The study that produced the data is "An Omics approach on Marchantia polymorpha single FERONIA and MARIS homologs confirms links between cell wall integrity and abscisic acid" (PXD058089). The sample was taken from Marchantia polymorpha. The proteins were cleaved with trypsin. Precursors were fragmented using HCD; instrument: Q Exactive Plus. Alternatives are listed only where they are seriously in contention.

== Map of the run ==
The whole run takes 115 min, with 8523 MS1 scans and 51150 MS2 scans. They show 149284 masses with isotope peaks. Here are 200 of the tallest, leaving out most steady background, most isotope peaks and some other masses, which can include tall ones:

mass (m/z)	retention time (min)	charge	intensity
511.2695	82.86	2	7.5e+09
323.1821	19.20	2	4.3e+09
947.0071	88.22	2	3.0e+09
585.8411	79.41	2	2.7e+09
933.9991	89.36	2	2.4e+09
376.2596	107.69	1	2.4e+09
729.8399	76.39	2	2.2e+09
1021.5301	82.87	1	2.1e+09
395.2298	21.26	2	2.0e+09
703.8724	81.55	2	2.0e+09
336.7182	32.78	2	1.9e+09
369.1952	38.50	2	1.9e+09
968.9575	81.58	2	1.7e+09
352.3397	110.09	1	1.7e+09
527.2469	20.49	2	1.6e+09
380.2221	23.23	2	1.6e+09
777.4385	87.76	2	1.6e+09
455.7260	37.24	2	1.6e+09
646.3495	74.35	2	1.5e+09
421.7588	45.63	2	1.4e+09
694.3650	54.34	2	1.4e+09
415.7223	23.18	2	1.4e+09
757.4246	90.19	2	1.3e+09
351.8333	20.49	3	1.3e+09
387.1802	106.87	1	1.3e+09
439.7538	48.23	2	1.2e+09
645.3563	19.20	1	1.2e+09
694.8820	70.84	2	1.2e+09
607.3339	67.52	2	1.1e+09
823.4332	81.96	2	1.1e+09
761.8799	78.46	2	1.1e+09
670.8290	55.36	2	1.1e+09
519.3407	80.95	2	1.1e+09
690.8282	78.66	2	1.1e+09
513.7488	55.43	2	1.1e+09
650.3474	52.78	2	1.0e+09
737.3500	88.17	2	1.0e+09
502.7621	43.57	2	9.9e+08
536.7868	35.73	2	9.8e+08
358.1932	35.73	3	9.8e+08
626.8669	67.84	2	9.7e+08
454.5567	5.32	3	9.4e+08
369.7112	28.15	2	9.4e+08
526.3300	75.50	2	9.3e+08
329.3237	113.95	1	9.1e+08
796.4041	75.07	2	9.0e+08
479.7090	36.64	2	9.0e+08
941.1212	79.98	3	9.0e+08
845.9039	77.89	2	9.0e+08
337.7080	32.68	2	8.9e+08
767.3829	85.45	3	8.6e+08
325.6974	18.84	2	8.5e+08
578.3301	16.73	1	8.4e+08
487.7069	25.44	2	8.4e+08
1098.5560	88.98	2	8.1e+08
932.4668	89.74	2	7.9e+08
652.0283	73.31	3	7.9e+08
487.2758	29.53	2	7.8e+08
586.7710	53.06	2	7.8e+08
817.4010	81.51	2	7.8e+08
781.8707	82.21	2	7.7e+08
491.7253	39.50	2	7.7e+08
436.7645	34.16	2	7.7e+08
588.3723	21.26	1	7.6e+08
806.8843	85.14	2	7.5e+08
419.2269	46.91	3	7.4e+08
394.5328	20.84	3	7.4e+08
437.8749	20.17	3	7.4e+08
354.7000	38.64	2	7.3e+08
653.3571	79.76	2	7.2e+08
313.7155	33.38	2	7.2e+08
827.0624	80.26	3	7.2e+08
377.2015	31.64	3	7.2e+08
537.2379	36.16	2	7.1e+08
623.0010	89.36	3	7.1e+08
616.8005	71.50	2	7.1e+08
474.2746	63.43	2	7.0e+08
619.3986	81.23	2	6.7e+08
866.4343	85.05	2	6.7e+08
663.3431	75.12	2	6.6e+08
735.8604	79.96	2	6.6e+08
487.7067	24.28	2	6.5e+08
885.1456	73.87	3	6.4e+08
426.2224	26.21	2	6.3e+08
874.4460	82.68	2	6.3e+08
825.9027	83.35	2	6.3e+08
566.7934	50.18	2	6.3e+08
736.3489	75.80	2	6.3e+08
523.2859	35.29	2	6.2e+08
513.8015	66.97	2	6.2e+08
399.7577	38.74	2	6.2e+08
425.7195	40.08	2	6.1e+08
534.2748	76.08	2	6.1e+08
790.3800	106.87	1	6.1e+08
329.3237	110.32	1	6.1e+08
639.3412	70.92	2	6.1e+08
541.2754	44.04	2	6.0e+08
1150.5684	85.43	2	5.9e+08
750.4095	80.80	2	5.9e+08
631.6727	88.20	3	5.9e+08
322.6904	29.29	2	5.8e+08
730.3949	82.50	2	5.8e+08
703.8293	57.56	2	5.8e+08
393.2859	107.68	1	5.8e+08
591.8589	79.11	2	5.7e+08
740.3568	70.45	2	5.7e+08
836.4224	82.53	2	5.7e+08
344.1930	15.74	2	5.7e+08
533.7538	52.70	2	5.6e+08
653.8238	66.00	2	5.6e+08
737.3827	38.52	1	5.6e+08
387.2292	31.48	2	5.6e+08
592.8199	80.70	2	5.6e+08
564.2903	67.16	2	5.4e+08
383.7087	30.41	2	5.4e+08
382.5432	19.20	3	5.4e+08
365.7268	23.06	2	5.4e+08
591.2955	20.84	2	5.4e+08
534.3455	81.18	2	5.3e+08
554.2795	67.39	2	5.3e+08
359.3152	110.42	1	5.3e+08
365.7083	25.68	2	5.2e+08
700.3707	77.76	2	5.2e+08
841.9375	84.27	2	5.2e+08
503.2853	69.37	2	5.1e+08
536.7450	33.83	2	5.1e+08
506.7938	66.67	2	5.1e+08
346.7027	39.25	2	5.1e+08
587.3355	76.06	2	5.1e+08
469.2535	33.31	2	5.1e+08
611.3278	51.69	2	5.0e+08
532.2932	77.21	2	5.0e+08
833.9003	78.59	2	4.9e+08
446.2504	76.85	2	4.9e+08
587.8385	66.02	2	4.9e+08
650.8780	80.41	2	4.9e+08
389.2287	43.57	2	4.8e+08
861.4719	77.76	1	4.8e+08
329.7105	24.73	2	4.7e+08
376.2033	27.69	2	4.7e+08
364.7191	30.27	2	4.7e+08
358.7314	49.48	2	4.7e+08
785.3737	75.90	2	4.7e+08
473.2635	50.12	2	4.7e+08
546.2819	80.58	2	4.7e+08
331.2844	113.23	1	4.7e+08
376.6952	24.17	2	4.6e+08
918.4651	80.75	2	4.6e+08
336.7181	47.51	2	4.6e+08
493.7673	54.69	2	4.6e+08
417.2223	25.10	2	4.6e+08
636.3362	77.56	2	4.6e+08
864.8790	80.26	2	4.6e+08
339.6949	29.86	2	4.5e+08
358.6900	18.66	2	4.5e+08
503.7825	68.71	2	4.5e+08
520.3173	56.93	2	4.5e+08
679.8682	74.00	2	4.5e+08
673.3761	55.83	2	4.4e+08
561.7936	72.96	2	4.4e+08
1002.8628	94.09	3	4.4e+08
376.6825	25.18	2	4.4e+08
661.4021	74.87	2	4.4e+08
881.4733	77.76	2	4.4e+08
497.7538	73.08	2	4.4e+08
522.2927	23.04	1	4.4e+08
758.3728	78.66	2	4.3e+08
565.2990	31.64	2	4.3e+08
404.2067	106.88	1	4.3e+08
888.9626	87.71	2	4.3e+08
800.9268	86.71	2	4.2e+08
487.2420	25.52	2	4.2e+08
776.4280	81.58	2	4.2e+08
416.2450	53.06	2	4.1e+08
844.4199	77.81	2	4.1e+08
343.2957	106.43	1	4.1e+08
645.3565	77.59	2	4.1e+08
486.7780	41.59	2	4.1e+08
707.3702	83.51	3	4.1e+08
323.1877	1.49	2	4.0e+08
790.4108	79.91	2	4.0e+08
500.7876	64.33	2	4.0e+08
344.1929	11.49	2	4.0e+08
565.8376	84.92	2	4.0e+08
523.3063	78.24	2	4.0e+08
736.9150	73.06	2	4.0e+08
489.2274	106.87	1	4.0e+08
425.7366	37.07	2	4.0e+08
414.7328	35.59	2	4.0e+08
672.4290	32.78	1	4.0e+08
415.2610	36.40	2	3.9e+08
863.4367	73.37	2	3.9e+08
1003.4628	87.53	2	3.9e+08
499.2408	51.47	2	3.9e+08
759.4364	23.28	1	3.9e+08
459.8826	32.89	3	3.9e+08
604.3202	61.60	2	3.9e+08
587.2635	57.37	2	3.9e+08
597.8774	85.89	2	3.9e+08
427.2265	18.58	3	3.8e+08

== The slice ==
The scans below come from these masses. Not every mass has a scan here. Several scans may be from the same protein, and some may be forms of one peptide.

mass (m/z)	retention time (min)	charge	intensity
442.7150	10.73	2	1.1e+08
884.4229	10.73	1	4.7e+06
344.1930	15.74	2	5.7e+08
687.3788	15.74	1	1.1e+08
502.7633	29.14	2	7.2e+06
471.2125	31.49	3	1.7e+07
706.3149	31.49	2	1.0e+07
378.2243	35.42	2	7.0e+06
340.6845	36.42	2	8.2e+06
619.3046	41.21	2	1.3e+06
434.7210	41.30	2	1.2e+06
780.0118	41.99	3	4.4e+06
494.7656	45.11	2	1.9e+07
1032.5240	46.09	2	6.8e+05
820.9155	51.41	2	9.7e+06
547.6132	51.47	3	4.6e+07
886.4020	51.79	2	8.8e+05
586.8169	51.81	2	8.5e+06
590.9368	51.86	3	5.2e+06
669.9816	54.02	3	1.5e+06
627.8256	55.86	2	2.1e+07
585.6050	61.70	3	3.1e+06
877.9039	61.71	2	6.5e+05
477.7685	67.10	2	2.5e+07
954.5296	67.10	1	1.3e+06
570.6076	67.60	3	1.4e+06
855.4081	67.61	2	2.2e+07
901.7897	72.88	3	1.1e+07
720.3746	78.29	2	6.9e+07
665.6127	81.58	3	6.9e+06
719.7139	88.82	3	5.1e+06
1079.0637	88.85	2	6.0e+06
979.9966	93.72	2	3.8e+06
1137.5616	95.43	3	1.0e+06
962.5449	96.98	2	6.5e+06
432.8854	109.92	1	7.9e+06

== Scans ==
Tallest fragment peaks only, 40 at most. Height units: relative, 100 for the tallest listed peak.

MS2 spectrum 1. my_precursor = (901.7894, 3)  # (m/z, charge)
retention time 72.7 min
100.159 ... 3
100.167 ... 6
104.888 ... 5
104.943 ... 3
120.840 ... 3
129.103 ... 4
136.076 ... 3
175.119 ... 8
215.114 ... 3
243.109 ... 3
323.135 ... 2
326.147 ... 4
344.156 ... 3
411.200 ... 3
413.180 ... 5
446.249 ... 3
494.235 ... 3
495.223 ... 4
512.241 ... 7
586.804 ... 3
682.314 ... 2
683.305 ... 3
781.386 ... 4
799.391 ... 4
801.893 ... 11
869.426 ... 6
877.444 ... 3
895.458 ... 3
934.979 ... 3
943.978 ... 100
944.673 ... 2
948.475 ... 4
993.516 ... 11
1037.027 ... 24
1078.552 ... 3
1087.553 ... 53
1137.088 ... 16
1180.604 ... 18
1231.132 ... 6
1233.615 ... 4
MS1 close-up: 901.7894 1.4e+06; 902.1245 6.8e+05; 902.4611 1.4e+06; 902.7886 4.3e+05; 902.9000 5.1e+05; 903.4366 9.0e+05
Fragment assignments:
- 175.119: y1+
- 446.249: y3+
- 586.804: y11++
- 895.458: y18++
- 943.978: y19++
- 993.516: y20++
- 1037.027: y21++
- 1087.553: y22++
- 1137.088: y23++
- 1180.604: y24++
- 1231.132: y25++
- 243.109: b4+
- 344.156: b5+
- 215.114: y3-NH3++
- 934.979: y19-H2O++
- 1078.552: y22-H2O++
- 326.147: b5-H2O+
- 413.180: b6-H2O+
- 512.241: b7-H2O+
- 799.391: b10-H2O+
Potential peptides:
  GGGATSVTSVPSSASSVVPSASVAVDRDR	fairly confident
From: Histidine-containing phosphotransfer protein (AXG93_2752s2180, A0A176VV06)

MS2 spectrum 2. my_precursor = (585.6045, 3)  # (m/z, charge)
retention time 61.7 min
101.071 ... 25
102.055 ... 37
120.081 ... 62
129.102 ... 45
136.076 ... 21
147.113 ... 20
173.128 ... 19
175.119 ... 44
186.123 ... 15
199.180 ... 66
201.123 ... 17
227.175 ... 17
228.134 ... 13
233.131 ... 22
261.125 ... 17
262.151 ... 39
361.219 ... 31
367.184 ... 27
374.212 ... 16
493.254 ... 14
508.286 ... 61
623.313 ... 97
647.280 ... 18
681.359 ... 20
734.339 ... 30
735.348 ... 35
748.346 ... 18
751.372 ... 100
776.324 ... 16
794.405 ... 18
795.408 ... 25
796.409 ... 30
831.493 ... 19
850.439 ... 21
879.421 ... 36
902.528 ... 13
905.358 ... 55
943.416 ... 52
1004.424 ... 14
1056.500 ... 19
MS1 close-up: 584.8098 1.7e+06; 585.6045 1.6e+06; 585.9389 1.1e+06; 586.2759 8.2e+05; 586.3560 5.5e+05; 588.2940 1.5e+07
Fragment assignments:
- 175.119: y1+
- 262.151: y2+
- 361.219: y3+
- 508.286: y4+
- 623.313: y5+
- 751.372: y6+
- 850.439: y7+
- 186.123: b2+
- 647.280: b7+
- 776.324: b8+
- 905.358: b9+
- 1004.424: b10+
- 734.339: y6-NH3+
- 367.184: y6-H2O++
- 228.134: int. VQ
- 101.071: Q immonium
- 102.055: E immonium
- 120.081: F immonium
Potential peptides:
  GKGGMTDEEVQDFVSR	confident
From: Phosphoribulokinase/uridine kinase domain-containing protein (Mp_5g22480, A0AAF6BL48)

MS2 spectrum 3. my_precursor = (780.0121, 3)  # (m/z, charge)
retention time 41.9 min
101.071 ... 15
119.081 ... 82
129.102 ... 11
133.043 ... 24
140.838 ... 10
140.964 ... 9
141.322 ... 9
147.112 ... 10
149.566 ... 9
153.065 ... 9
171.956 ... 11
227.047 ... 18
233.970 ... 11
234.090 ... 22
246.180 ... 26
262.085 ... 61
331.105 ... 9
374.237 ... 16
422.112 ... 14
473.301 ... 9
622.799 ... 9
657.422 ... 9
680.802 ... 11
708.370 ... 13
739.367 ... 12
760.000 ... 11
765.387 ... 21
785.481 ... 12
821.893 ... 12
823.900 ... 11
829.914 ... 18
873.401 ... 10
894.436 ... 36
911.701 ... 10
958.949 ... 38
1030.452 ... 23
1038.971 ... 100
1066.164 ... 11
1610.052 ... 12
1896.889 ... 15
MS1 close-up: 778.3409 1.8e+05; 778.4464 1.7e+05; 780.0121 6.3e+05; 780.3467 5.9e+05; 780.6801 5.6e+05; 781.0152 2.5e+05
Fragment assignments:
- 147.112: y1+
- 246.180: y2+
- 374.237: y3+
- 473.301: y4+
- 657.422: y6+
- 785.481: y7+
- 708.370: y12++
- 765.387: y13++
- 829.914: y14++
- 894.436: y15++
- 958.949: y16++
- 1038.971: y17++
- 262.085: b2+
- 422.112: b3+
- 129.102: y1-H2O+
- 1030.452: y17-NH3++
- 234.090: a2+
- 101.071: Q immonium
- 133.043: C(cam) immonium
Potential peptides:
  TC[+57.0215]C[+57.0215]EEENREGC[+57.0215]QQALVQVK	confident
From: Histidine-containing phosphotransfer protein (AXG93_2752s2180, A0A176VV06)

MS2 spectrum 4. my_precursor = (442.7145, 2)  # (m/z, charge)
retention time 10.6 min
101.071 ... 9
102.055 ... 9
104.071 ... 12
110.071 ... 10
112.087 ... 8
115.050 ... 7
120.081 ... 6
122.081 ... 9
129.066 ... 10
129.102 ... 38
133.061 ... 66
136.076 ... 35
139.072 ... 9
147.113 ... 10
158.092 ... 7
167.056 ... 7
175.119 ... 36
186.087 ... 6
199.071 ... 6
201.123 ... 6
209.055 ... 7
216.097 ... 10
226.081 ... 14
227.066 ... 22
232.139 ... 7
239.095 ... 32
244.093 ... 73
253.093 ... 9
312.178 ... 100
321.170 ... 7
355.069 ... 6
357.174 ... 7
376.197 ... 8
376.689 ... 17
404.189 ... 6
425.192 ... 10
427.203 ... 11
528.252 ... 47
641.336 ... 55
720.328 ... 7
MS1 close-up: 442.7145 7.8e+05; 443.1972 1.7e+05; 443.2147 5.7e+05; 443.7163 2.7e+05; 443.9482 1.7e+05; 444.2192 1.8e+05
Fragment assignments:
- 175.119: y1+
- 312.178: y2+
- 427.203: y3+
- 528.252: y4+
- 641.336: y5+
- 321.170: y5++
- 244.093: b2+
- 357.174: b3+
- 158.092: y1-NH3+
- 376.197: y6-H2O++
- 376.689: y6-NH3++
- 226.081: b2-H2O+
- 227.066: b2-NH3+
- 216.097: a2+
- 253.093: int. DH
- 101.071: Q immonium
- 110.071: H immonium
- 112.087: R-NH3 immonium
Potential peptides:
  DQLTDHR	confident
From: Phosphoribulokinase/uridine kinase domain-containing protein (Mp_5g22480, A0AAF6BL48)

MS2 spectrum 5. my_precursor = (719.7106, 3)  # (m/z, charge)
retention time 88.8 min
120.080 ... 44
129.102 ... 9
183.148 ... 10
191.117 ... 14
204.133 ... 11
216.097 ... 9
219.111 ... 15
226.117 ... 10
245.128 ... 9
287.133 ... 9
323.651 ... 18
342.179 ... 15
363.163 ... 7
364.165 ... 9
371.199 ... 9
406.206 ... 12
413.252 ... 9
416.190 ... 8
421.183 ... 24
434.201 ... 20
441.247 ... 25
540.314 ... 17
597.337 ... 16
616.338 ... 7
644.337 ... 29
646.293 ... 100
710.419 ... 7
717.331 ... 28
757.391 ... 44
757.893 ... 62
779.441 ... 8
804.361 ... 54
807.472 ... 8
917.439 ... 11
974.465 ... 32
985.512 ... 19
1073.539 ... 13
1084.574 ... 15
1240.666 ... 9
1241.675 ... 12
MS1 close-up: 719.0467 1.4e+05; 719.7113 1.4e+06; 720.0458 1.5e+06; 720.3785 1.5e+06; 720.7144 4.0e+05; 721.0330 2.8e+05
Fragment assignments:
- 204.133: y2+
- 364.165: y3+
- 421.183: y4+
- 646.293: y6+
- 323.651: y6++
- 717.331: y7+
- 804.361: y8+
- 917.439: y9+
- 974.465: y10+
- 1073.539: y11+
- 757.391: y15++
- 219.111: b2+
- 363.163: b4+
- 434.201: b5+
- 644.337: b7+
- 985.512: b10+
- 1084.574: b11+
- 1240.666: b13+
- 129.102: y1-H2O+
- 416.190: b5-H2O+
- 191.117: a2+
- 406.206: a5+
- 616.338: a7+
- 216.097: int. ASG
- 226.117: int. PQ
- 245.128: int. PF
- 287.133: int. ASGA
- 342.179: int. PPF
- 441.247: int. PPFV
- 540.314: int. PPFVV
- 597.337: int. PPFVVG
- 120.080: F immonium
- 757.893: y15++ isotope
- 1241.675: b13+ isotope
Potential peptides:
  FASGAPIPPFVVGISAPQGC[+57.0215]GK	confident
From: Phosphoribulokinase/uridine kinase domain-containing protein (Mp_5g22480, A0AAF6BL48)

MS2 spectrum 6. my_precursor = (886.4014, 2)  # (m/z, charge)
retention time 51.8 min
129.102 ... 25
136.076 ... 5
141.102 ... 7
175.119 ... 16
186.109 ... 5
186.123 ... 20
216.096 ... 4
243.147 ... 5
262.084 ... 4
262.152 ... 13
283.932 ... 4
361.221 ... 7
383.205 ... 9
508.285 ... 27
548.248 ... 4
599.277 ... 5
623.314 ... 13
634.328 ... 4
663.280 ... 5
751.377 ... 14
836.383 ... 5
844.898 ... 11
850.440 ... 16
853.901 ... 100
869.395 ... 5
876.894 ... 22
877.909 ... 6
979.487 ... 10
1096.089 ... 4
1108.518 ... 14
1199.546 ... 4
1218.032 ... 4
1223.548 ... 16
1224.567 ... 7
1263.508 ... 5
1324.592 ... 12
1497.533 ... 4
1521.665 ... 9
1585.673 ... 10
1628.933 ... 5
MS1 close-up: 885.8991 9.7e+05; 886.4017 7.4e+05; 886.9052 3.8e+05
Fragment assignments:
- 175.119: y1+
- 262.152: y2+
- 361.221: y3+
- 508.285: y4+
- 623.314: y5+
- 751.377: y6+
- 850.440: y7+
- 979.487: y8+
- 1108.518: y9+
- 1223.548: y10+
- 1324.592: y11+
- 1585.673: y14+
- 186.123: b2+
- 243.147: b3+
- 548.248: b6+
- 663.280: b7+
- 1263.508: b12+
- 383.205: b5-CH4SO+
- 599.277: b7-CH4SO+
- 853.901: precursor-CH4SO++
- 876.894: precursor-H2O++
- 262.084: int. GGM[+15.9949]
Potential peptides:
  GKGGM[+15.9949]TDEEVQDFVSR via the M+1 peak	confident
From: Phosphoribulokinase/uridine kinase domain-containing protein (Mp_5g22480, A0AAF6BL48)

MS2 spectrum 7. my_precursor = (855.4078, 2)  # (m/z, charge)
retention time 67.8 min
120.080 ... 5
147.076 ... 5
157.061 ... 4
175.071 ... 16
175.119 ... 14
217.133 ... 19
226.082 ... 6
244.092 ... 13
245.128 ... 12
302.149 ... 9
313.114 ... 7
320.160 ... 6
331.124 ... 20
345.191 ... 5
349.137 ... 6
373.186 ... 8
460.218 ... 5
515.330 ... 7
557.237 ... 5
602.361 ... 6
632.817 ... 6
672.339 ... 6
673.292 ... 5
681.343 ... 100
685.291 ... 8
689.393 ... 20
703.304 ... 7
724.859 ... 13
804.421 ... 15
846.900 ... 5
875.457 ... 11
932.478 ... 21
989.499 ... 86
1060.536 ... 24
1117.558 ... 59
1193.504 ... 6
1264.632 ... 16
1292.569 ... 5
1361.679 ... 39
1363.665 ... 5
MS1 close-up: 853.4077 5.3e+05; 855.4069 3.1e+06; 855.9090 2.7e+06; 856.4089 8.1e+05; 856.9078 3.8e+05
Fragment assignments:
- 175.119: y1+
- 515.330: y5+
- 602.361: y6+
- 689.393: y7+
- 804.421: y8+
- 875.457: y9+
- 932.478: y10+
- 989.499: y11+
- 1060.536: y12+
- 1117.558: y13+
- 1264.632: y14+
- 632.817: y14++
- 1361.679: y15+
- 681.343: y15++
- 724.859: y16++
- 175.071: b2+
- 349.137: b4+
- 672.339: y15-H2O++
- 157.061: b2-H2O+
- 244.092: b3-H2O+
- 331.124: b4-H2O+
- 703.304: b8-H2O+
- 147.076: a2+
- 846.900: precursor-NH3++
- 217.133: int. PF-CO
- 245.128: int. PF
- 302.149: int. PFG
- 373.186: int. PFGA
- 120.080: F immonium
Potential peptides:
  SSSSPFGAGGADSSGGLIR	confident
From: Histidine-containing phosphotransfer protein (AXG93_2752s2180, A0A176VV06)

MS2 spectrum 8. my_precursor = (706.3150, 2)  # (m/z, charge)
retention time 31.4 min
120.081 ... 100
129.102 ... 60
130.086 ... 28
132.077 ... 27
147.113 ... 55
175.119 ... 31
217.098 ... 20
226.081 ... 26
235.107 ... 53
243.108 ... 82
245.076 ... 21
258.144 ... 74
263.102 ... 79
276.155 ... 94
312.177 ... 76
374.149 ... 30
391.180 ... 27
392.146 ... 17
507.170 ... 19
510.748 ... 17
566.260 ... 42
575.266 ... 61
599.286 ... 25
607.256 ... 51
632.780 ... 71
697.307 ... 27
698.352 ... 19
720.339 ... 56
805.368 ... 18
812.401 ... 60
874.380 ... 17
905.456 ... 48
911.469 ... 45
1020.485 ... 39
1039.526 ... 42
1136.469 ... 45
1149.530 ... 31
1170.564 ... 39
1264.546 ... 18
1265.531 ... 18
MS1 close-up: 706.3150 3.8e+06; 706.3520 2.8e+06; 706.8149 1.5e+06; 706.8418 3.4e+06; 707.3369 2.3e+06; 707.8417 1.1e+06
Fragment assignments:
- 147.113: y1+
- 276.155: y2+
- 391.180: y3+
- 607.256: y5+
- 720.339: y6+
- 905.456: y8+
- 1020.485: y9+
- 510.748: y9++
- 1149.530: y10+
- 575.266: y10++
- 1264.546: y11+
- 632.780: y11++
- 263.102: b2+
- 392.146: b3+
- 507.170: b4+
- 805.368: b7+
- 1136.469: b10+
- 1265.531: b11+
- 129.102: y1-H2O+
- 130.086: y1-NH3+
- 258.144: y2-H2O+
- 374.149: y3-NH3+
- 566.260: y10-H2O++
- 235.107: a2+
- 697.307: precursor-H2O++
- 245.076: int. DE
- 120.081: F immonium
Potential peptides:
  FDEDGKLSEDEK	confident
From: Phosphoribulokinase/uridine kinase domain-containing protein (Mp_5g22480, A0AAF6BL48)

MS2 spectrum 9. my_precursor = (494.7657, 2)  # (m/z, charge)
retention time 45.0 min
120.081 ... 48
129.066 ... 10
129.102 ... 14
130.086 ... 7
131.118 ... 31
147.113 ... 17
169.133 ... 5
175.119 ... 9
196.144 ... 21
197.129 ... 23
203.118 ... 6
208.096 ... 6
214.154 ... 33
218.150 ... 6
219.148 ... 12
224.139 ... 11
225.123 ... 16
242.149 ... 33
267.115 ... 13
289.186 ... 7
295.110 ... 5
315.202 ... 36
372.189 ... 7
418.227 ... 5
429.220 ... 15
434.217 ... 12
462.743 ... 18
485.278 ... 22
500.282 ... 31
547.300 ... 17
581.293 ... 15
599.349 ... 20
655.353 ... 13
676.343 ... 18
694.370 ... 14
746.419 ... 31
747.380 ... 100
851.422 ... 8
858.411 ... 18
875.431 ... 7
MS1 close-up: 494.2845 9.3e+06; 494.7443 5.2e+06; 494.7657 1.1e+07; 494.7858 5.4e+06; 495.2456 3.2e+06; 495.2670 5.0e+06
Fragment assignments:
- 175.119: y1+
- 434.217: y3+
- 547.300: y4+
- 676.343: y5+
- 747.380: y6+
- 875.431: y7+
- 242.149: b2+
- 858.411: y7-NH3+
- 429.220: y7-H2O++
- 224.139: b2-H2O+
- 225.123: b2-NH3+
- 214.154: a2+
Potential peptides:
  LQAEIQMR	confident
From: Phosphoribulokinase/uridine kinase domain-containing protein (Mp_5g22480, A0AAF6BL48)
Likely also present: M[+15.9949]FIYEAAK (2+), giving y1+ 147.113, y2+ 218.150, y3+ 289.186, b2+ 295.110, y4+ 418.227, y5+ 581.293, y6+ 694.370

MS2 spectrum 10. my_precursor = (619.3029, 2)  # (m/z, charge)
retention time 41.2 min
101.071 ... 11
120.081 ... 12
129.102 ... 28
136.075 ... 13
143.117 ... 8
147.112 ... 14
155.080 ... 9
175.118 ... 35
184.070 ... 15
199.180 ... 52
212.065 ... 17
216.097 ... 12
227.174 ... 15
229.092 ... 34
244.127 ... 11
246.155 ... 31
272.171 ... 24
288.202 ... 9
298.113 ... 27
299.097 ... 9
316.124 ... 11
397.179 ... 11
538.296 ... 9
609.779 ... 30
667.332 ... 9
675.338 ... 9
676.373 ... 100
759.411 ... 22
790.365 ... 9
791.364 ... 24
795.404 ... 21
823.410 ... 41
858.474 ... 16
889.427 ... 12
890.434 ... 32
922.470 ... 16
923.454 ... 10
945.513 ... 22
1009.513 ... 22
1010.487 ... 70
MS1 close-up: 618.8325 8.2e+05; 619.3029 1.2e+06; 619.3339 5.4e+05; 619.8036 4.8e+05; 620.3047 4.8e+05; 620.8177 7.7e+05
Fragment assignments:
- 175.118: y1+
- 288.202: y2+
- 676.373: y5+
- 823.410: y6+
- 922.470: y7+
- 1009.513: y8+
- 229.092: b2+
- 316.124: b3+
- 759.411: y6-CH4SO+
- 858.474: y7-CH4SO+
- 945.513: y8-CH4SO+
- 212.065: b2-NH3+
- 298.113: b3-H2O+
- 299.097: b3-NH3+
- 397.179: b4-H2O+
- 101.071: Q immonium
- 136.075: Y immonium
Potential peptides:
  NNSVM[+15.9949]PQYLR	confident
From: UNC-50 family protein (Mp_1g17870, A0AAF6ARC7)

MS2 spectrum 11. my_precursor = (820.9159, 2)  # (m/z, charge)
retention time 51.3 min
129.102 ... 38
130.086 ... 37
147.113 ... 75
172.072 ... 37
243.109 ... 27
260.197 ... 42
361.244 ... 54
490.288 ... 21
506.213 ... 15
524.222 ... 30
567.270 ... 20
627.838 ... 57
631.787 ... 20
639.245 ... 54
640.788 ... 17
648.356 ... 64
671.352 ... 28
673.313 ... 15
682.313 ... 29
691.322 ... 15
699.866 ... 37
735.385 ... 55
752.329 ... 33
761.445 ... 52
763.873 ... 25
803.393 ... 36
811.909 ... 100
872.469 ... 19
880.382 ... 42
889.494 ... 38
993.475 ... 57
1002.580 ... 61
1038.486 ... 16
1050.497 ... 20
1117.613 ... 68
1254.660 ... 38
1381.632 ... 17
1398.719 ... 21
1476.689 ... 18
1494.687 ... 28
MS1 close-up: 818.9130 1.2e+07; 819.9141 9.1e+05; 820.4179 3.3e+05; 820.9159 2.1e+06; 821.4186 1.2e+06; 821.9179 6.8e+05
Fragment assignments:
- 147.113: y1+
- 260.197: y2+
- 361.244: y3+
- 490.288: y4+
- 648.356: y6+
- 761.445: y7+
- 889.494: y8+
- 1002.580: y9+
- 1117.613: y10+
- 1254.660: y11+
- 627.838: y11++
- 671.352: y12++
- 1398.719: y13+
- 699.866: y13++
- 735.385: y14++
- 172.072: b2+
- 243.109: b3+
- 524.222: b6+
- 639.245: b7+
- 752.329: b8+
- 880.382: b9+
- 993.475: b10+
- 1050.497: b11+
- 1381.632: b14+
- 691.322: b14++
- 129.102: y1-H2O+
- 130.086: y1-NH3+
- 872.469: y8-NH3+
- 506.213: b6-H2O+
- 567.270: b12-H2O++
- 631.787: b13-H2O++
- 682.313: b14-H2O++
- 811.909: precursor-H2O++
Potential peptides:
  GNAGSHDLQLGTETLK	confident
From: Phosphoribulokinase/uridine kinase domain-containing protein (Mp_5g22480, A0AAF6BL48)

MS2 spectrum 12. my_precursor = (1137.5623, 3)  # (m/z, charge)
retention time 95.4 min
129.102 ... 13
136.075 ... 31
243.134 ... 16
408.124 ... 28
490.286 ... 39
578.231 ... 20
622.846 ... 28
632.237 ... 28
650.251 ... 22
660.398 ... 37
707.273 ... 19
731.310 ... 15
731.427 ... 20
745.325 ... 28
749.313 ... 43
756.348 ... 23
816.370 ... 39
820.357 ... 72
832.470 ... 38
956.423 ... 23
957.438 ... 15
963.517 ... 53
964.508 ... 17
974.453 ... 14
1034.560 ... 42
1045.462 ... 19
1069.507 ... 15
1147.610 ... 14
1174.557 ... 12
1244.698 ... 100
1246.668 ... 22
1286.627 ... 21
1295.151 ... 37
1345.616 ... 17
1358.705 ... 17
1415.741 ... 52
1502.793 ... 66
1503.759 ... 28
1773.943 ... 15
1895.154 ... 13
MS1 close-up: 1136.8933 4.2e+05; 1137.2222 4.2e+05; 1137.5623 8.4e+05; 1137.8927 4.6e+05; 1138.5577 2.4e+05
Fragment assignments: no ion series assigned
Potential peptides: unassigned

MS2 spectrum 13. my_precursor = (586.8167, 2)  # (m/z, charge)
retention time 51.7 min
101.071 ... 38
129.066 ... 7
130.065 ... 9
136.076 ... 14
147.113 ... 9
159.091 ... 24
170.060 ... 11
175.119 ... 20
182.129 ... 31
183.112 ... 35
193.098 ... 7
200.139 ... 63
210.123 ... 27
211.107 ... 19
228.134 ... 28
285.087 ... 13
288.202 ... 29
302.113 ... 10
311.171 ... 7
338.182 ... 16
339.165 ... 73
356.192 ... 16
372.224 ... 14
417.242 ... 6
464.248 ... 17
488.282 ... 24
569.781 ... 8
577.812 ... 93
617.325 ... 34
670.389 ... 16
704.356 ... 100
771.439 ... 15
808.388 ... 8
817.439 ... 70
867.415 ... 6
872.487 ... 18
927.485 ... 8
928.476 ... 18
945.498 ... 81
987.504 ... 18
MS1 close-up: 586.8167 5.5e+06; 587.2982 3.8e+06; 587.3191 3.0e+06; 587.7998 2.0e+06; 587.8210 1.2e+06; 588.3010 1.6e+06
Fragment assignments:
- 175.119: y1+
- 288.202: y2+
- 417.242: y3+
- 488.282: y4+
- 617.325: y5+
- 704.356: y6+
- 817.439: y7+
- 945.498: y8+
- 228.134: b2+
- 356.192: b3+
- 927.485: y8-H2O+
- 928.476: y8-NH3+
- 464.248: y8-H2O++
- 210.123: b2-H2O+
- 211.107: b2-NH3+
- 338.182: b3-H2O+
- 339.165: b3-NH3+
- 867.415: b8-H2O+
- 101.071: a1+
- 200.139: a2+
- 577.812: precursor-H2O++
Potential peptides:
  QVQLSEAEIR	confident
From: Uncharacterized protein (AXG93_601s1000, A0A176WLH6)
Likely also present: WDTTGLQGPAK (2+), giving y1+ 147.113, b2+ 302.113, y4+ 372.224, y7+ 670.389, y8+ 771.439, y9+ 872.487, y10+ 987.504

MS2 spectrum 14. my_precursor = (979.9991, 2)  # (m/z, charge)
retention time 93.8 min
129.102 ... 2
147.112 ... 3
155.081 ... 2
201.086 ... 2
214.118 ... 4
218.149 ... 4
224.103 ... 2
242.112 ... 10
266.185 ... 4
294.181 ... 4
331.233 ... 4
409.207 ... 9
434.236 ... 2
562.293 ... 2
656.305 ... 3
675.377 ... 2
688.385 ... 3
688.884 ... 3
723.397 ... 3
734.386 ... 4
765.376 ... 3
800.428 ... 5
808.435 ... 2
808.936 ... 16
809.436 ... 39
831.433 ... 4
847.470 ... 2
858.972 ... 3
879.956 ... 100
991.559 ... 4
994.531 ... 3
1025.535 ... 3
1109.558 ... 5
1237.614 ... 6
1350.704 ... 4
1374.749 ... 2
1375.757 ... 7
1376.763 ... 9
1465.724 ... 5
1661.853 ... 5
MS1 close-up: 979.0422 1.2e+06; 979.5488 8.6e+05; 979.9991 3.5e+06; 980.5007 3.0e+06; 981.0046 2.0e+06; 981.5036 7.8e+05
Fragment assignments:
- 147.112: y1+
- 218.149: y2+
- 331.233: y3+
- 734.386: y7+
- 847.470: y8+
- 994.531: y9+
- 1109.558: y10+
- 1237.614: y11+
- 1350.704: y12+
- 1465.724: y13+
- 1661.853: y15+
- 831.433: y15++
- 879.956: y16++
- 201.086: b2+
- 129.102: y1-H2O+
- 294.181: int. PPV
- 409.207: int. PPVD
Potential peptides:
  EAPPVDLQDFIC[+57.0215]SGVLAK	confident
From: Phosphoribulokinase/uridine kinase domain-containing protein (Mp_5g22480, A0AAF6BL48)

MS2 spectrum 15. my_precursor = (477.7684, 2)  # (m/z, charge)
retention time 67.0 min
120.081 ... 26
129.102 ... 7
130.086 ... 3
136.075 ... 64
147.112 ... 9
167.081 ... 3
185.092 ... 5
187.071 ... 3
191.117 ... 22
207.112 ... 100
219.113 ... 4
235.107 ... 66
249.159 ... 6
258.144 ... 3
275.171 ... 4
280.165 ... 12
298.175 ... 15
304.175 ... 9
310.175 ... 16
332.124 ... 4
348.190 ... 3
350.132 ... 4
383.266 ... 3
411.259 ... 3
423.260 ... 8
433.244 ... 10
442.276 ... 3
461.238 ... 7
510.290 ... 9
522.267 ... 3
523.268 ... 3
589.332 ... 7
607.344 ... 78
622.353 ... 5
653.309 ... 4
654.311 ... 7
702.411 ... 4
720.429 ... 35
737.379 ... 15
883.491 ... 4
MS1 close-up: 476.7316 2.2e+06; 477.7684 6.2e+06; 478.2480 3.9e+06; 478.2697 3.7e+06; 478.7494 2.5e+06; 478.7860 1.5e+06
Fragment assignments:
- 147.112: y1+
- 310.175: y2+
- 423.260: y3+
- 510.290: y4+
- 607.344: y5+
- 304.175: y5++
- 720.429: y6+
- 883.491: y7+
- 235.107: b2+
- 348.190: b3+
- 129.102: y1-H2O+
- 130.086: y1-NH3+
- 589.332: y5-H2O+
- 702.411: y6-H2O+
- 433.244: y7-H2O++
- 207.112: a2+
- 167.081: int. PS-H2O
- 185.092: int. PS
- 280.165: int. LPS-H2O
- 298.175: int. LPS
- 411.259: int. LPSL
- 461.238: int. YLPS
- 136.075: Y immonium
Potential peptides:
  AYLPSLYK	confident
From: Phosphoribulokinase/uridine kinase domain-containing protein (Mp_5g22480, A0AAF6BL48)

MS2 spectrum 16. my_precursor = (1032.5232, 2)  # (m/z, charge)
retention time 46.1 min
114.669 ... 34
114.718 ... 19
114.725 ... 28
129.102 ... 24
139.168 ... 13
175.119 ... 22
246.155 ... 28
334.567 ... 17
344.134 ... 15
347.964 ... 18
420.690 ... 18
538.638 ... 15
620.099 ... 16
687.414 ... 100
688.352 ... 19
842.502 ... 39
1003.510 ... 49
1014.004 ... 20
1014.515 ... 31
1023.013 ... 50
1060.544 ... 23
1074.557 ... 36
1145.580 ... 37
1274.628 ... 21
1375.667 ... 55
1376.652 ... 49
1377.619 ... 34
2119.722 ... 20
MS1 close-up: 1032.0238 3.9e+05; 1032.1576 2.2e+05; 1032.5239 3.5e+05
Fragment assignments: no ion series assigned
Potential peptides: no peptide assigned

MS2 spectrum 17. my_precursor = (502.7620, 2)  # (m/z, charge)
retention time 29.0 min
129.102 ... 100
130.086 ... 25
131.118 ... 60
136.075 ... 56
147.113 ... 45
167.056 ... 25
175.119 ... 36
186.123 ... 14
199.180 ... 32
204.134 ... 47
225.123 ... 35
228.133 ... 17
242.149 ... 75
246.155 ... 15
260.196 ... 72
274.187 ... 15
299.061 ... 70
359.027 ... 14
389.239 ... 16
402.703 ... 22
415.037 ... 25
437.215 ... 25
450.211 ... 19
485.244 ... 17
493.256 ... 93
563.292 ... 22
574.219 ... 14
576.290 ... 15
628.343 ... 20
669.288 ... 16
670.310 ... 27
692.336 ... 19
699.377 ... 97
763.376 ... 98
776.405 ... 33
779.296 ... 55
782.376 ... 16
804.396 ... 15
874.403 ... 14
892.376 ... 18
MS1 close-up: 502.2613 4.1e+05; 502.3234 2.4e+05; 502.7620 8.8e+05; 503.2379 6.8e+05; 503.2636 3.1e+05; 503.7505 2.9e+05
Against scan 9, the neutral mass is about 15.99 Da heavier. Shared peaks include scan 9's b2+ and y1+. Shifted by that mass: scan 9's y3+ to 450.211, y4+ to 563.292, y5+ to 692.336, y6+ to 763.376.
Fragment assignments:
- 175.119: y1+
- 450.211: y3+
- 563.292: y4+
- 692.336: y5+
- 763.376: y6+
- 242.149: b2+
- 628.343: y5-CH4SO+
- 699.377: y6-CH4SO+
- 874.403: y7-NH3+
- 437.215: y7-H2O++
- 225.123: b2-NH3+
Potential peptides:
  LQAEIQM[+15.9949]R	confident
From: Phosphoribulokinase/uridine kinase domain-containing protein (Mp_5g22480, A0AAF6BL48)

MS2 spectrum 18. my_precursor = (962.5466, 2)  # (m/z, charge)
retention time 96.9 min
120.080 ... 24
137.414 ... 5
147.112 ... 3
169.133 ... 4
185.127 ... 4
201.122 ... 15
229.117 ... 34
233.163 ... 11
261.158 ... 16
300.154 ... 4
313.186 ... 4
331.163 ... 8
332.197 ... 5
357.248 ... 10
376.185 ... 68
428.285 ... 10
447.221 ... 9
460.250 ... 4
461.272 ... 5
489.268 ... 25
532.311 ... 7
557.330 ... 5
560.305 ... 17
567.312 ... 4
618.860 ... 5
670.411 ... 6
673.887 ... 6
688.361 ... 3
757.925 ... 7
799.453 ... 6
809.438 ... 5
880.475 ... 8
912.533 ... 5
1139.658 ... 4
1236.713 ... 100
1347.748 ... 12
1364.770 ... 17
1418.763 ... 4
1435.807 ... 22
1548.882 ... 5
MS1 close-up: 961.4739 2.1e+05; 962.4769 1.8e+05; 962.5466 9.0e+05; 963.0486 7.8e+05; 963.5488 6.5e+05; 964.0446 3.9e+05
Fragment assignments:
- 147.112: y1+
- 357.248: y3+
- 428.285: y4+
- 557.330: y5+
- 670.411: y6+
- 799.453: y7+
- 912.533: y8+
- 1139.658: y10+
- 1236.713: y11+
- 618.860: y11++
- 1364.770: y12+
- 1435.807: y13+
- 1548.882: y14+
- 229.117: b2+
- 376.185: b3+
- 489.268: b4+
- 560.305: b5+
- 688.361: b6+
- 1347.748: y12-NH3+
- 673.887: y12-H2O++
- 201.122: a2+
- 461.272: a4+
- 532.311: a5+
- 185.127: int. LA
- 233.163: int. LF-CO
- 261.158: int. LF
- 313.186: int. LAQ
- 332.197: int. FLA
- 460.250: int. FLAQ
- 567.312: int. PNLLE
- 120.080: F immonium
Potential peptides:
  DLFLAQPNLLELEAPIK	tentative
  DIFLAQPNLLELEAPIK	tentative
The sequence fits with Ile and with Leu.
From: Uncharacterized protein (AXG93_601s1000, A0A176WLH6)

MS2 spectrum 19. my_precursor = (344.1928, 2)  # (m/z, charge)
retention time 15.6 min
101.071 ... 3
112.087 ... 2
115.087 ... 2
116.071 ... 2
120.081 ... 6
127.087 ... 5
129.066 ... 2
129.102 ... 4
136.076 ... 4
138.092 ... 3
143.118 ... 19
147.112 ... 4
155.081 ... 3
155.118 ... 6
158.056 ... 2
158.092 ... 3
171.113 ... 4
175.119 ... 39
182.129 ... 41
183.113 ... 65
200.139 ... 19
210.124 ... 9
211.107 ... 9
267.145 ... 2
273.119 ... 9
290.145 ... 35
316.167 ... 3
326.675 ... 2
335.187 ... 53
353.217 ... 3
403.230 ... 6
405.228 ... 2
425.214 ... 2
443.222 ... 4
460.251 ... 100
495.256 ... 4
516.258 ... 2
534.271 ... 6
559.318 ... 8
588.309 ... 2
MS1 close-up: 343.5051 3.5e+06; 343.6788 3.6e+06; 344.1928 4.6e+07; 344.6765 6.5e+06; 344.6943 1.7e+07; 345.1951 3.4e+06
Fragment assignments:
- 175.119: y1+
- 290.145: y2+
- 403.230: y3+
- 460.251: y4+
- 171.113: b2+
- 158.092: y1-NH3+
- 273.119: y2-NH3+
- 443.222: y4-NH3+
- 210.124: b3-H2O+
- 267.145: b4-H2O+
- 495.256: b6-H2O+
- 143.118: a2+
- 200.139: a3+
- 335.187: precursor-H2O++
- 112.087: R-NH3 immonium
Potential peptides:
  LGGGLDR	confident
From: Leucine-rich repeat-containing N-terminal plant-type domain-containing protein (AXG93_154s1970, A0A176VK54)

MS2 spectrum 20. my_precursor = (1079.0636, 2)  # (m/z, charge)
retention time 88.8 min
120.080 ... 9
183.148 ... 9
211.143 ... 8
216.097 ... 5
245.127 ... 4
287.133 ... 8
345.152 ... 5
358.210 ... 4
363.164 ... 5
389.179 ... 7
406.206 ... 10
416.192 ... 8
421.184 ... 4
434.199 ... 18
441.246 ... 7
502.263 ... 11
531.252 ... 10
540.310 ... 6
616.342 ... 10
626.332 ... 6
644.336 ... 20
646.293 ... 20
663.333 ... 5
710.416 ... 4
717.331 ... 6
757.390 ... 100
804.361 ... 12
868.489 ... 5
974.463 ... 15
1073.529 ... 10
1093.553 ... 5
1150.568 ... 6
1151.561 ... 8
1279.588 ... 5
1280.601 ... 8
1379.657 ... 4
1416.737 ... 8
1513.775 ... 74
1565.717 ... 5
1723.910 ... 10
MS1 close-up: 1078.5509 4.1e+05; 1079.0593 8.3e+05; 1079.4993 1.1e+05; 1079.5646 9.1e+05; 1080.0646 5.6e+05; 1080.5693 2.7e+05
The same neutral mass as scan 5, at another charge and at about the same time. Recurring here: that scan's b7+, y4+, y6+, y7+, y8+, y10+, y11+ and y15++.
Fragment assignments:
- 421.184: y4+
- 646.293: y6+
- 717.331: y7+
- 804.361: y8+
- 974.463: y10+
- 1073.529: y11+
- 1513.775: y15+
- 757.390: y15++
- 1723.910: y17+
- 363.164: b4+
- 434.199: b5+
- 531.252: b6+
- 644.336: b7+
- 345.152: b4-H2O+
- 416.192: b5-H2O+
- 626.332: b7-H2O+
- 406.206: a5+
- 616.342: a7+
- 183.148: int. PI-CO
- 211.143: int. PI
- 216.097: int. ASG
- 245.127: int. PF
- 287.133: int. ASGA
- 441.246: int. PPFV
- 120.080: F immonium
Potential peptides:
  FASGAPIPPFVVGISAPQGC[+57.0215]GK	confident
From: Phosphoribulokinase/uridine kinase domain-containing protein (Mp_5g22480, A0AAF6BL48)

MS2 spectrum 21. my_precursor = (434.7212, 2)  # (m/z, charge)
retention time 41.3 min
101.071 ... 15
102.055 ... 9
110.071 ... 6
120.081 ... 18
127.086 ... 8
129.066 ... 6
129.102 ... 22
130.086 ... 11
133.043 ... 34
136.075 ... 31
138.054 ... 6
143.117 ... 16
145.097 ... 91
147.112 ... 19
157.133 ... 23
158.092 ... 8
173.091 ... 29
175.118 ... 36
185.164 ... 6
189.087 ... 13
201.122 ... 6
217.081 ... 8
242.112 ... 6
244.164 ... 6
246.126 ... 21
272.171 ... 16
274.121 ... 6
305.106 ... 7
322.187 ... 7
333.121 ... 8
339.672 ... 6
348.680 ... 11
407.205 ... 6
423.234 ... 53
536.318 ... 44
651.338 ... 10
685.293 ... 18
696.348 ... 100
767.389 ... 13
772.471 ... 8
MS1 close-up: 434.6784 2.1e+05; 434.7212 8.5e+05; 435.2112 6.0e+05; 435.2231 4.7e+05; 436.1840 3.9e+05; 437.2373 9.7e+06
Fragment assignments:
- 175.118: y1+
- 322.187: y2+
- 423.234: y3+
- 536.318: y4+
- 696.348: y5+
- 348.680: y5++
- 767.389: y6+
- 173.091: b2+
- 333.121: b3+
- 158.092: y1-NH3+
- 339.672: y5-H2O++
- 145.097: a2+
- 246.126: int. C[+57.0215]I-CO
- 274.121: int. C[+57.0215]I
- 120.081: F immonium
- 133.043: C(cam) immonium
Potential peptides:
  TAC[+57.0215]ITFR	confident
From: Histidine-containing phosphotransfer protein (AXG93_2752s2180, A0A176VV06)

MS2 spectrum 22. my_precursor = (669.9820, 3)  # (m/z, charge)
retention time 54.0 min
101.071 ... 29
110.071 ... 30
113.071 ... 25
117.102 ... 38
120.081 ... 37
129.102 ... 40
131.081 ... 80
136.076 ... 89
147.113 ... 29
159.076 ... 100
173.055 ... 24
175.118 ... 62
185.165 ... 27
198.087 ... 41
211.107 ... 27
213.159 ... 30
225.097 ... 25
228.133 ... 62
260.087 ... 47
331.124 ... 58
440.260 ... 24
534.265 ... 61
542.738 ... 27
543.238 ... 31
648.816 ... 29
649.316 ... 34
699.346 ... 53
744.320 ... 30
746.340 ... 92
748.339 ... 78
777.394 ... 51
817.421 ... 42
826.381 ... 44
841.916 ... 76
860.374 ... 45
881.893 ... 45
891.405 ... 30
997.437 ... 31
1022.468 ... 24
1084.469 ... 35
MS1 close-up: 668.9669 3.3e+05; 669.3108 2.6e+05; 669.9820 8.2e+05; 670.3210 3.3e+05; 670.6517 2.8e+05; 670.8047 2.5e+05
Fragment assignments:
- 175.118: y1+
- 817.421: y7+
- 748.339: y14++
- 826.381: y16++
- 228.133: b2+
- 699.346: y14-H3PO4++
- 777.394: y16-H3PO4++
- 841.916: y17-H3PO4++
- 881.893: y17-H2O++
- 211.107: b2-NH3+
- 101.071: Q immonium
Potential peptides:
  VQEGVGGPSRGS[+79.9663]PVMDVTR	leaning
  VQEGVGGPS[+79.9663]RGSPVMDVTR	doubtful
These differ only in where the modification sits.
From: Histidine-containing phosphotransfer protein (AXG93_2752s2180, A0A176VV06)

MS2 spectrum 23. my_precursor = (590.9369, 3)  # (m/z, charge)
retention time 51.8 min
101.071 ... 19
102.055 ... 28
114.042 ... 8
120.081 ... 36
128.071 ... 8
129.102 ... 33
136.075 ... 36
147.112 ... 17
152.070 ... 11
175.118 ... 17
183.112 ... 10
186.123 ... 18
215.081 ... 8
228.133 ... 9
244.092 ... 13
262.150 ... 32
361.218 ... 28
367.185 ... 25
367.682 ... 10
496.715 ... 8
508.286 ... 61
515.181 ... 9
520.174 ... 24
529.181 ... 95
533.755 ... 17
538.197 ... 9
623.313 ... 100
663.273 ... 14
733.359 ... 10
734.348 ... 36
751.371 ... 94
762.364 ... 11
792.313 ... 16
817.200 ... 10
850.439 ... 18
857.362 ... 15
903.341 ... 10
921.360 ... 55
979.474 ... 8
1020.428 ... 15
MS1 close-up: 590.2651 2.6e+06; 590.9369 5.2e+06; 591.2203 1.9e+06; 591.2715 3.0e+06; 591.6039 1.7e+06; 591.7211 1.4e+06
Against scan 2, this peptide measures about 16.00 Da heavier. Recurring here: scan 2's b2+, y1+, y2+, y3+, y4+, y5+, y6+ and y7+. Shifted by that mass: that scan's b7+ to 663.273, b8+ to 792.313, b9+ to 921.360, b10+ to 1020.428.
Fragment assignments:
- 175.118: y1+
- 262.150: y2+
- 361.218: y3+
- 508.286: y4+
- 623.313: y5+
- 751.371: y6+
- 850.439: y7+
- 979.474: y8+
- 186.123: b2+
- 663.273: b7+
- 792.313: b8+
- 921.360: b9+
- 1020.428: b10+
- 733.359: y6-H2O+
- 734.348: y6-NH3+
- 367.185: y6-H2O++
- 857.362: b9-CH4SO+
- 903.341: b9-H2O+
- 228.133: int. VQ
- 244.092: int. QD
- 101.071: Q immonium
- 102.055: E immonium
- 120.081: F immonium
Potential peptides:
  GKGGM[+15.9949]TDEEVQDFVSR	confident
From: Phosphoribulokinase/uridine kinase domain-containing protein (Mp_5g22480, A0AAF6BL48)

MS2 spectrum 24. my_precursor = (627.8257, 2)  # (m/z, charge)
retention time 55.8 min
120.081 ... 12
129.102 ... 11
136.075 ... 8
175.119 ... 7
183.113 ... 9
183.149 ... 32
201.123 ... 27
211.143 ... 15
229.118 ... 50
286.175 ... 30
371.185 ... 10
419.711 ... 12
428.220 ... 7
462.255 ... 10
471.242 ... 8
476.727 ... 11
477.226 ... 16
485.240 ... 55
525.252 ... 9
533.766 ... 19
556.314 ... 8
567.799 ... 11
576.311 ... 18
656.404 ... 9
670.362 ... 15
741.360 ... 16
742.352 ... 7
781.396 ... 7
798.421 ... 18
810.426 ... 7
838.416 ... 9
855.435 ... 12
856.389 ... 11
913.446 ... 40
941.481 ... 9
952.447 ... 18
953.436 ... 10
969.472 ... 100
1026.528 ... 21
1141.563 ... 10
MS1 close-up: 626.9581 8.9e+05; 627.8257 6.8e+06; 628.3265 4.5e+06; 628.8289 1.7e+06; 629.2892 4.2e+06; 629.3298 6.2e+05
Fragment assignments:
- 286.175: y3+
- 556.314: y5+
- 670.362: y6+
- 798.421: y7+
- 913.446: y8+
- 1026.528: y9+
- 1141.563: y10+
- 229.118: b2+
- 855.435: b7+
- 428.220: b7++
- 969.472: b8+
- 485.240: b8++
- 533.766: b9++
- 781.396: y7-NH3+
- 952.447: b8-NH3+
- 476.727: b8-NH3++
- 525.252: b9-NH3++
- 201.123: a2+
- 941.481: a8+
- 183.149: int. PI-CO
- 211.143: int. PI
Potential peptides:
  LDIDQNRNPIG	confident
From: Phosphoribulokinase/uridine kinase domain-containing protein (Mp_5g22480, A0AAF6BL48)

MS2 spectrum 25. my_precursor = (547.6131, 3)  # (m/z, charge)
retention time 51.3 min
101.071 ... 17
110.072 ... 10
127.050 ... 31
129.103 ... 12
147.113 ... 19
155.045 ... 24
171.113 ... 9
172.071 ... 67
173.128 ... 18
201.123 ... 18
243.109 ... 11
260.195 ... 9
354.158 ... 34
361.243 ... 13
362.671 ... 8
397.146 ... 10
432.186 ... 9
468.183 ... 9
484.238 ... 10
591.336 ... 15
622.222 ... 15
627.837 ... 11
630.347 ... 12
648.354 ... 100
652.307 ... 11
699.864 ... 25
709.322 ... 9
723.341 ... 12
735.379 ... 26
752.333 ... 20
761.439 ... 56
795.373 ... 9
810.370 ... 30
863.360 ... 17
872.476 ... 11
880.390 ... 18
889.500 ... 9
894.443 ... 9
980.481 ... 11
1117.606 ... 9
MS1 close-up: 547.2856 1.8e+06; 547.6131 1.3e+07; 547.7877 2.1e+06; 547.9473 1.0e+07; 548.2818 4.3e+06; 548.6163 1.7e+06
Same neutral mass as scan 11, in a different charge state and at about the same time. The peaks in common include scan 11's y3+, y6+, y7+, y8+, y10+, y11++, y13++ and y14++.
Fragment assignments:
- 147.113: y1+
- 260.195: y2+
- 361.243: y3+
- 591.336: y5+
- 648.354: y6+
- 761.439: y7+
- 889.500: y8+
- 1117.606: y10+
- 627.837: y11++
- 699.864: y13++
- 735.379: y14++
- 172.071: b2+
- 243.109: b3+
- 752.333: b8+
- 880.390: b9+
- 129.103: y1-H2O+
- 630.347: y6-H2O+
- 872.476: y8-NH3+
- 155.045: b2-NH3+
- 622.222: b7-NH3+
- 863.360: b9-NH3+
- 432.186: b9-NH3++
- 171.113: int. LG
- 397.146: int. GSHD
- 101.071: Q immonium
- 110.072: H immonium
Potential peptides:
  GNAGSHDLQLGTETLK	confident
From: Phosphoribulokinase/uridine kinase domain-containing protein (Mp_5g22480, A0AAF6BL48)

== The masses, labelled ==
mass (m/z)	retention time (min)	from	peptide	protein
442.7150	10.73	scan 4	DQLTDHR	Phosphoribulokinase/uridine kinase domain-containing protein (A0AAF6BL48)
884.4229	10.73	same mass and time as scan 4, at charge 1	DQLTDHR	Phosphoribulokinase/uridine kinase domain-containing protein (A0AAF6BL48)
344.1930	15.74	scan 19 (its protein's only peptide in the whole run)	LGGGLDR	Leucine-rich repeat-containing N-terminal plant-type domain-containing protein (A0A176VK54) (rests on one peptide)
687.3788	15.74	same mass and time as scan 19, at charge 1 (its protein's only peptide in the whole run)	LGGGLDR	Leucine-rich repeat-containing N-terminal plant-type domain-containing protein (A0A176VK54) (rests on one peptide)
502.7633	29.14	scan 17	LQAEIQM[+15.9949]R	Phosphoribulokinase/uridine kinase domain-containing protein (A0AAF6BL48)
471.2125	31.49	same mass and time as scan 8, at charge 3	FDEDGKLSEDEK	Phosphoribulokinase/uridine kinase domain-containing protein (A0AAF6BL48)
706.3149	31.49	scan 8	FDEDGKLSEDEK	Phosphoribulokinase/uridine kinase domain-containing protein (A0AAF6BL48)
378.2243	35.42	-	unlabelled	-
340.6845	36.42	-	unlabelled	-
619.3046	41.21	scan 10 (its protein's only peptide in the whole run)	NNSVM[+15.9949]PQYLR	UNC-50 family protein (A0AAF6ARC7) (rests on one peptide)
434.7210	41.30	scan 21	TAC[+57.0215]ITFR	Histidine-containing phosphotransfer protein (A0A176VV06)
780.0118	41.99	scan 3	TC[+57.0215]C[+57.0215]EEENREGC[+57.0215]QQALVQVK	Histidine-containing phosphotransfer protein (A0A176VV06)
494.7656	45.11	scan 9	LQAEIQMR	Phosphoribulokinase/uridine kinase domain-containing protein (A0AAF6BL48)
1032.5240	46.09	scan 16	unlabelled	-
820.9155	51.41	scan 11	GNAGSHDLQLGTETLK	Phosphoribulokinase/uridine kinase domain-containing protein (A0AAF6BL48)
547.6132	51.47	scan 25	GNAGSHDLQLGTETLK	Phosphoribulokinase/uridine kinase domain-containing protein (A0AAF6BL48)
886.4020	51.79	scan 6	GKGGM[+15.9949]TDEEVQDFVSR via the M+1 peak	Phosphoribulokinase/uridine kinase domain-containing protein (A0AAF6BL48)
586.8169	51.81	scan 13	QVQLSEAEIR	Uncharacterized protein (A0A176WLH6)
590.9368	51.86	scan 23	GKGGM[+15.9949]TDEEVQDFVSR	Phosphoribulokinase/uridine kinase domain-containing protein (A0AAF6BL48)
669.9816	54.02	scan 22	VQEGVGGPSRGS[+79.9663]PVMDVTR (site uncertain)	Histidine-containing phosphotransfer protein (A0A176VV06)
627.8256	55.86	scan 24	LDIDQNRNPIG	Phosphoribulokinase/uridine kinase domain-containing protein (A0AAF6BL48)
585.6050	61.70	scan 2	GKGGMTDEEVQDFVSR	Phosphoribulokinase/uridine kinase domain-containing protein (A0AAF6BL48)
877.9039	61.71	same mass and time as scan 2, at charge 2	GKGGMTDEEVQDFVSR	Phosphoribulokinase/uridine kinase domain-containing protein (A0AAF6BL48)
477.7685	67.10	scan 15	AYLPSLYK	Phosphoribulokinase/uridine kinase domain-containing protein (A0AAF6BL48)
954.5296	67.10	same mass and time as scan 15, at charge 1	AYLPSLYK	Phosphoribulokinase/uridine kinase domain-containing protein (A0AAF6BL48)
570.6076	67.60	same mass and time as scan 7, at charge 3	SSSSPFGAGGADSSGGLIR	Histidine-containing phosphotransfer protein (A0A176VV06)
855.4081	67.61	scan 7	SSSSPFGAGGADSSGGLIR	Histidine-containing phosphotransfer protein (A0A176VV06)
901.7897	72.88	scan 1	GGGATSVTSVPSSASSVVPSASVAVDRDR	Histidine-containing phosphotransfer protein (A0A176VV06)
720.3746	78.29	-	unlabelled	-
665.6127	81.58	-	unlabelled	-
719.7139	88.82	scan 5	FASGAPIPPFVVGISAPQGC[+57.0215]GK	Phosphoribulokinase/uridine kinase domain-containing protein (A0AAF6BL48)
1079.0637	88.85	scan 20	FASGAPIPPFVVGISAPQGC[+57.0215]GK	Phosphoribulokinase/uridine kinase domain-containing protein (A0AAF6BL48)
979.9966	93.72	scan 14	EAPPVDLQDFIC[+57.0215]SGVLAK	Phosphoribulokinase/uridine kinase domain-containing protein (A0AAF6BL48)
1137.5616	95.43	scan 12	unlabelled	-
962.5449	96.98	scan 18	DLFLAQPNLLELEAPIK (I or L uncertain)	Uncharacterized protein (A0A176WLH6)
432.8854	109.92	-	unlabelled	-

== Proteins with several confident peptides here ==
- Scans 1, 3, 7, 21 and 22: 5 peptides of Histidine-containing phosphotransfer protein (AXG93_2752s2180, A0A176VV06). These scans cover residues 16-44, 79-116 and 206-231 of its 262 residues.
- Scans 2, 4, 5, 6, 8, 9, 11, 14, 15, 17, 20, 23, 24 and 25: 9 peptides of Phosphoribulokinase/uridine kinase domain-containing protein (Mp_5g22480, A0AAF6BL48). These scans cover residues 82-99, 128-139, 155-161, 164-185, 235-250, 355-362, 365-380, 387-394 and 408-418 of its 418 residues.
- Scans 13 and 18: 2 peptides of Uncharacterized protein (AXG93_601s1000, A0A176WLH6). These scans cover residues 289-298 and 306-322 of its 431 residues.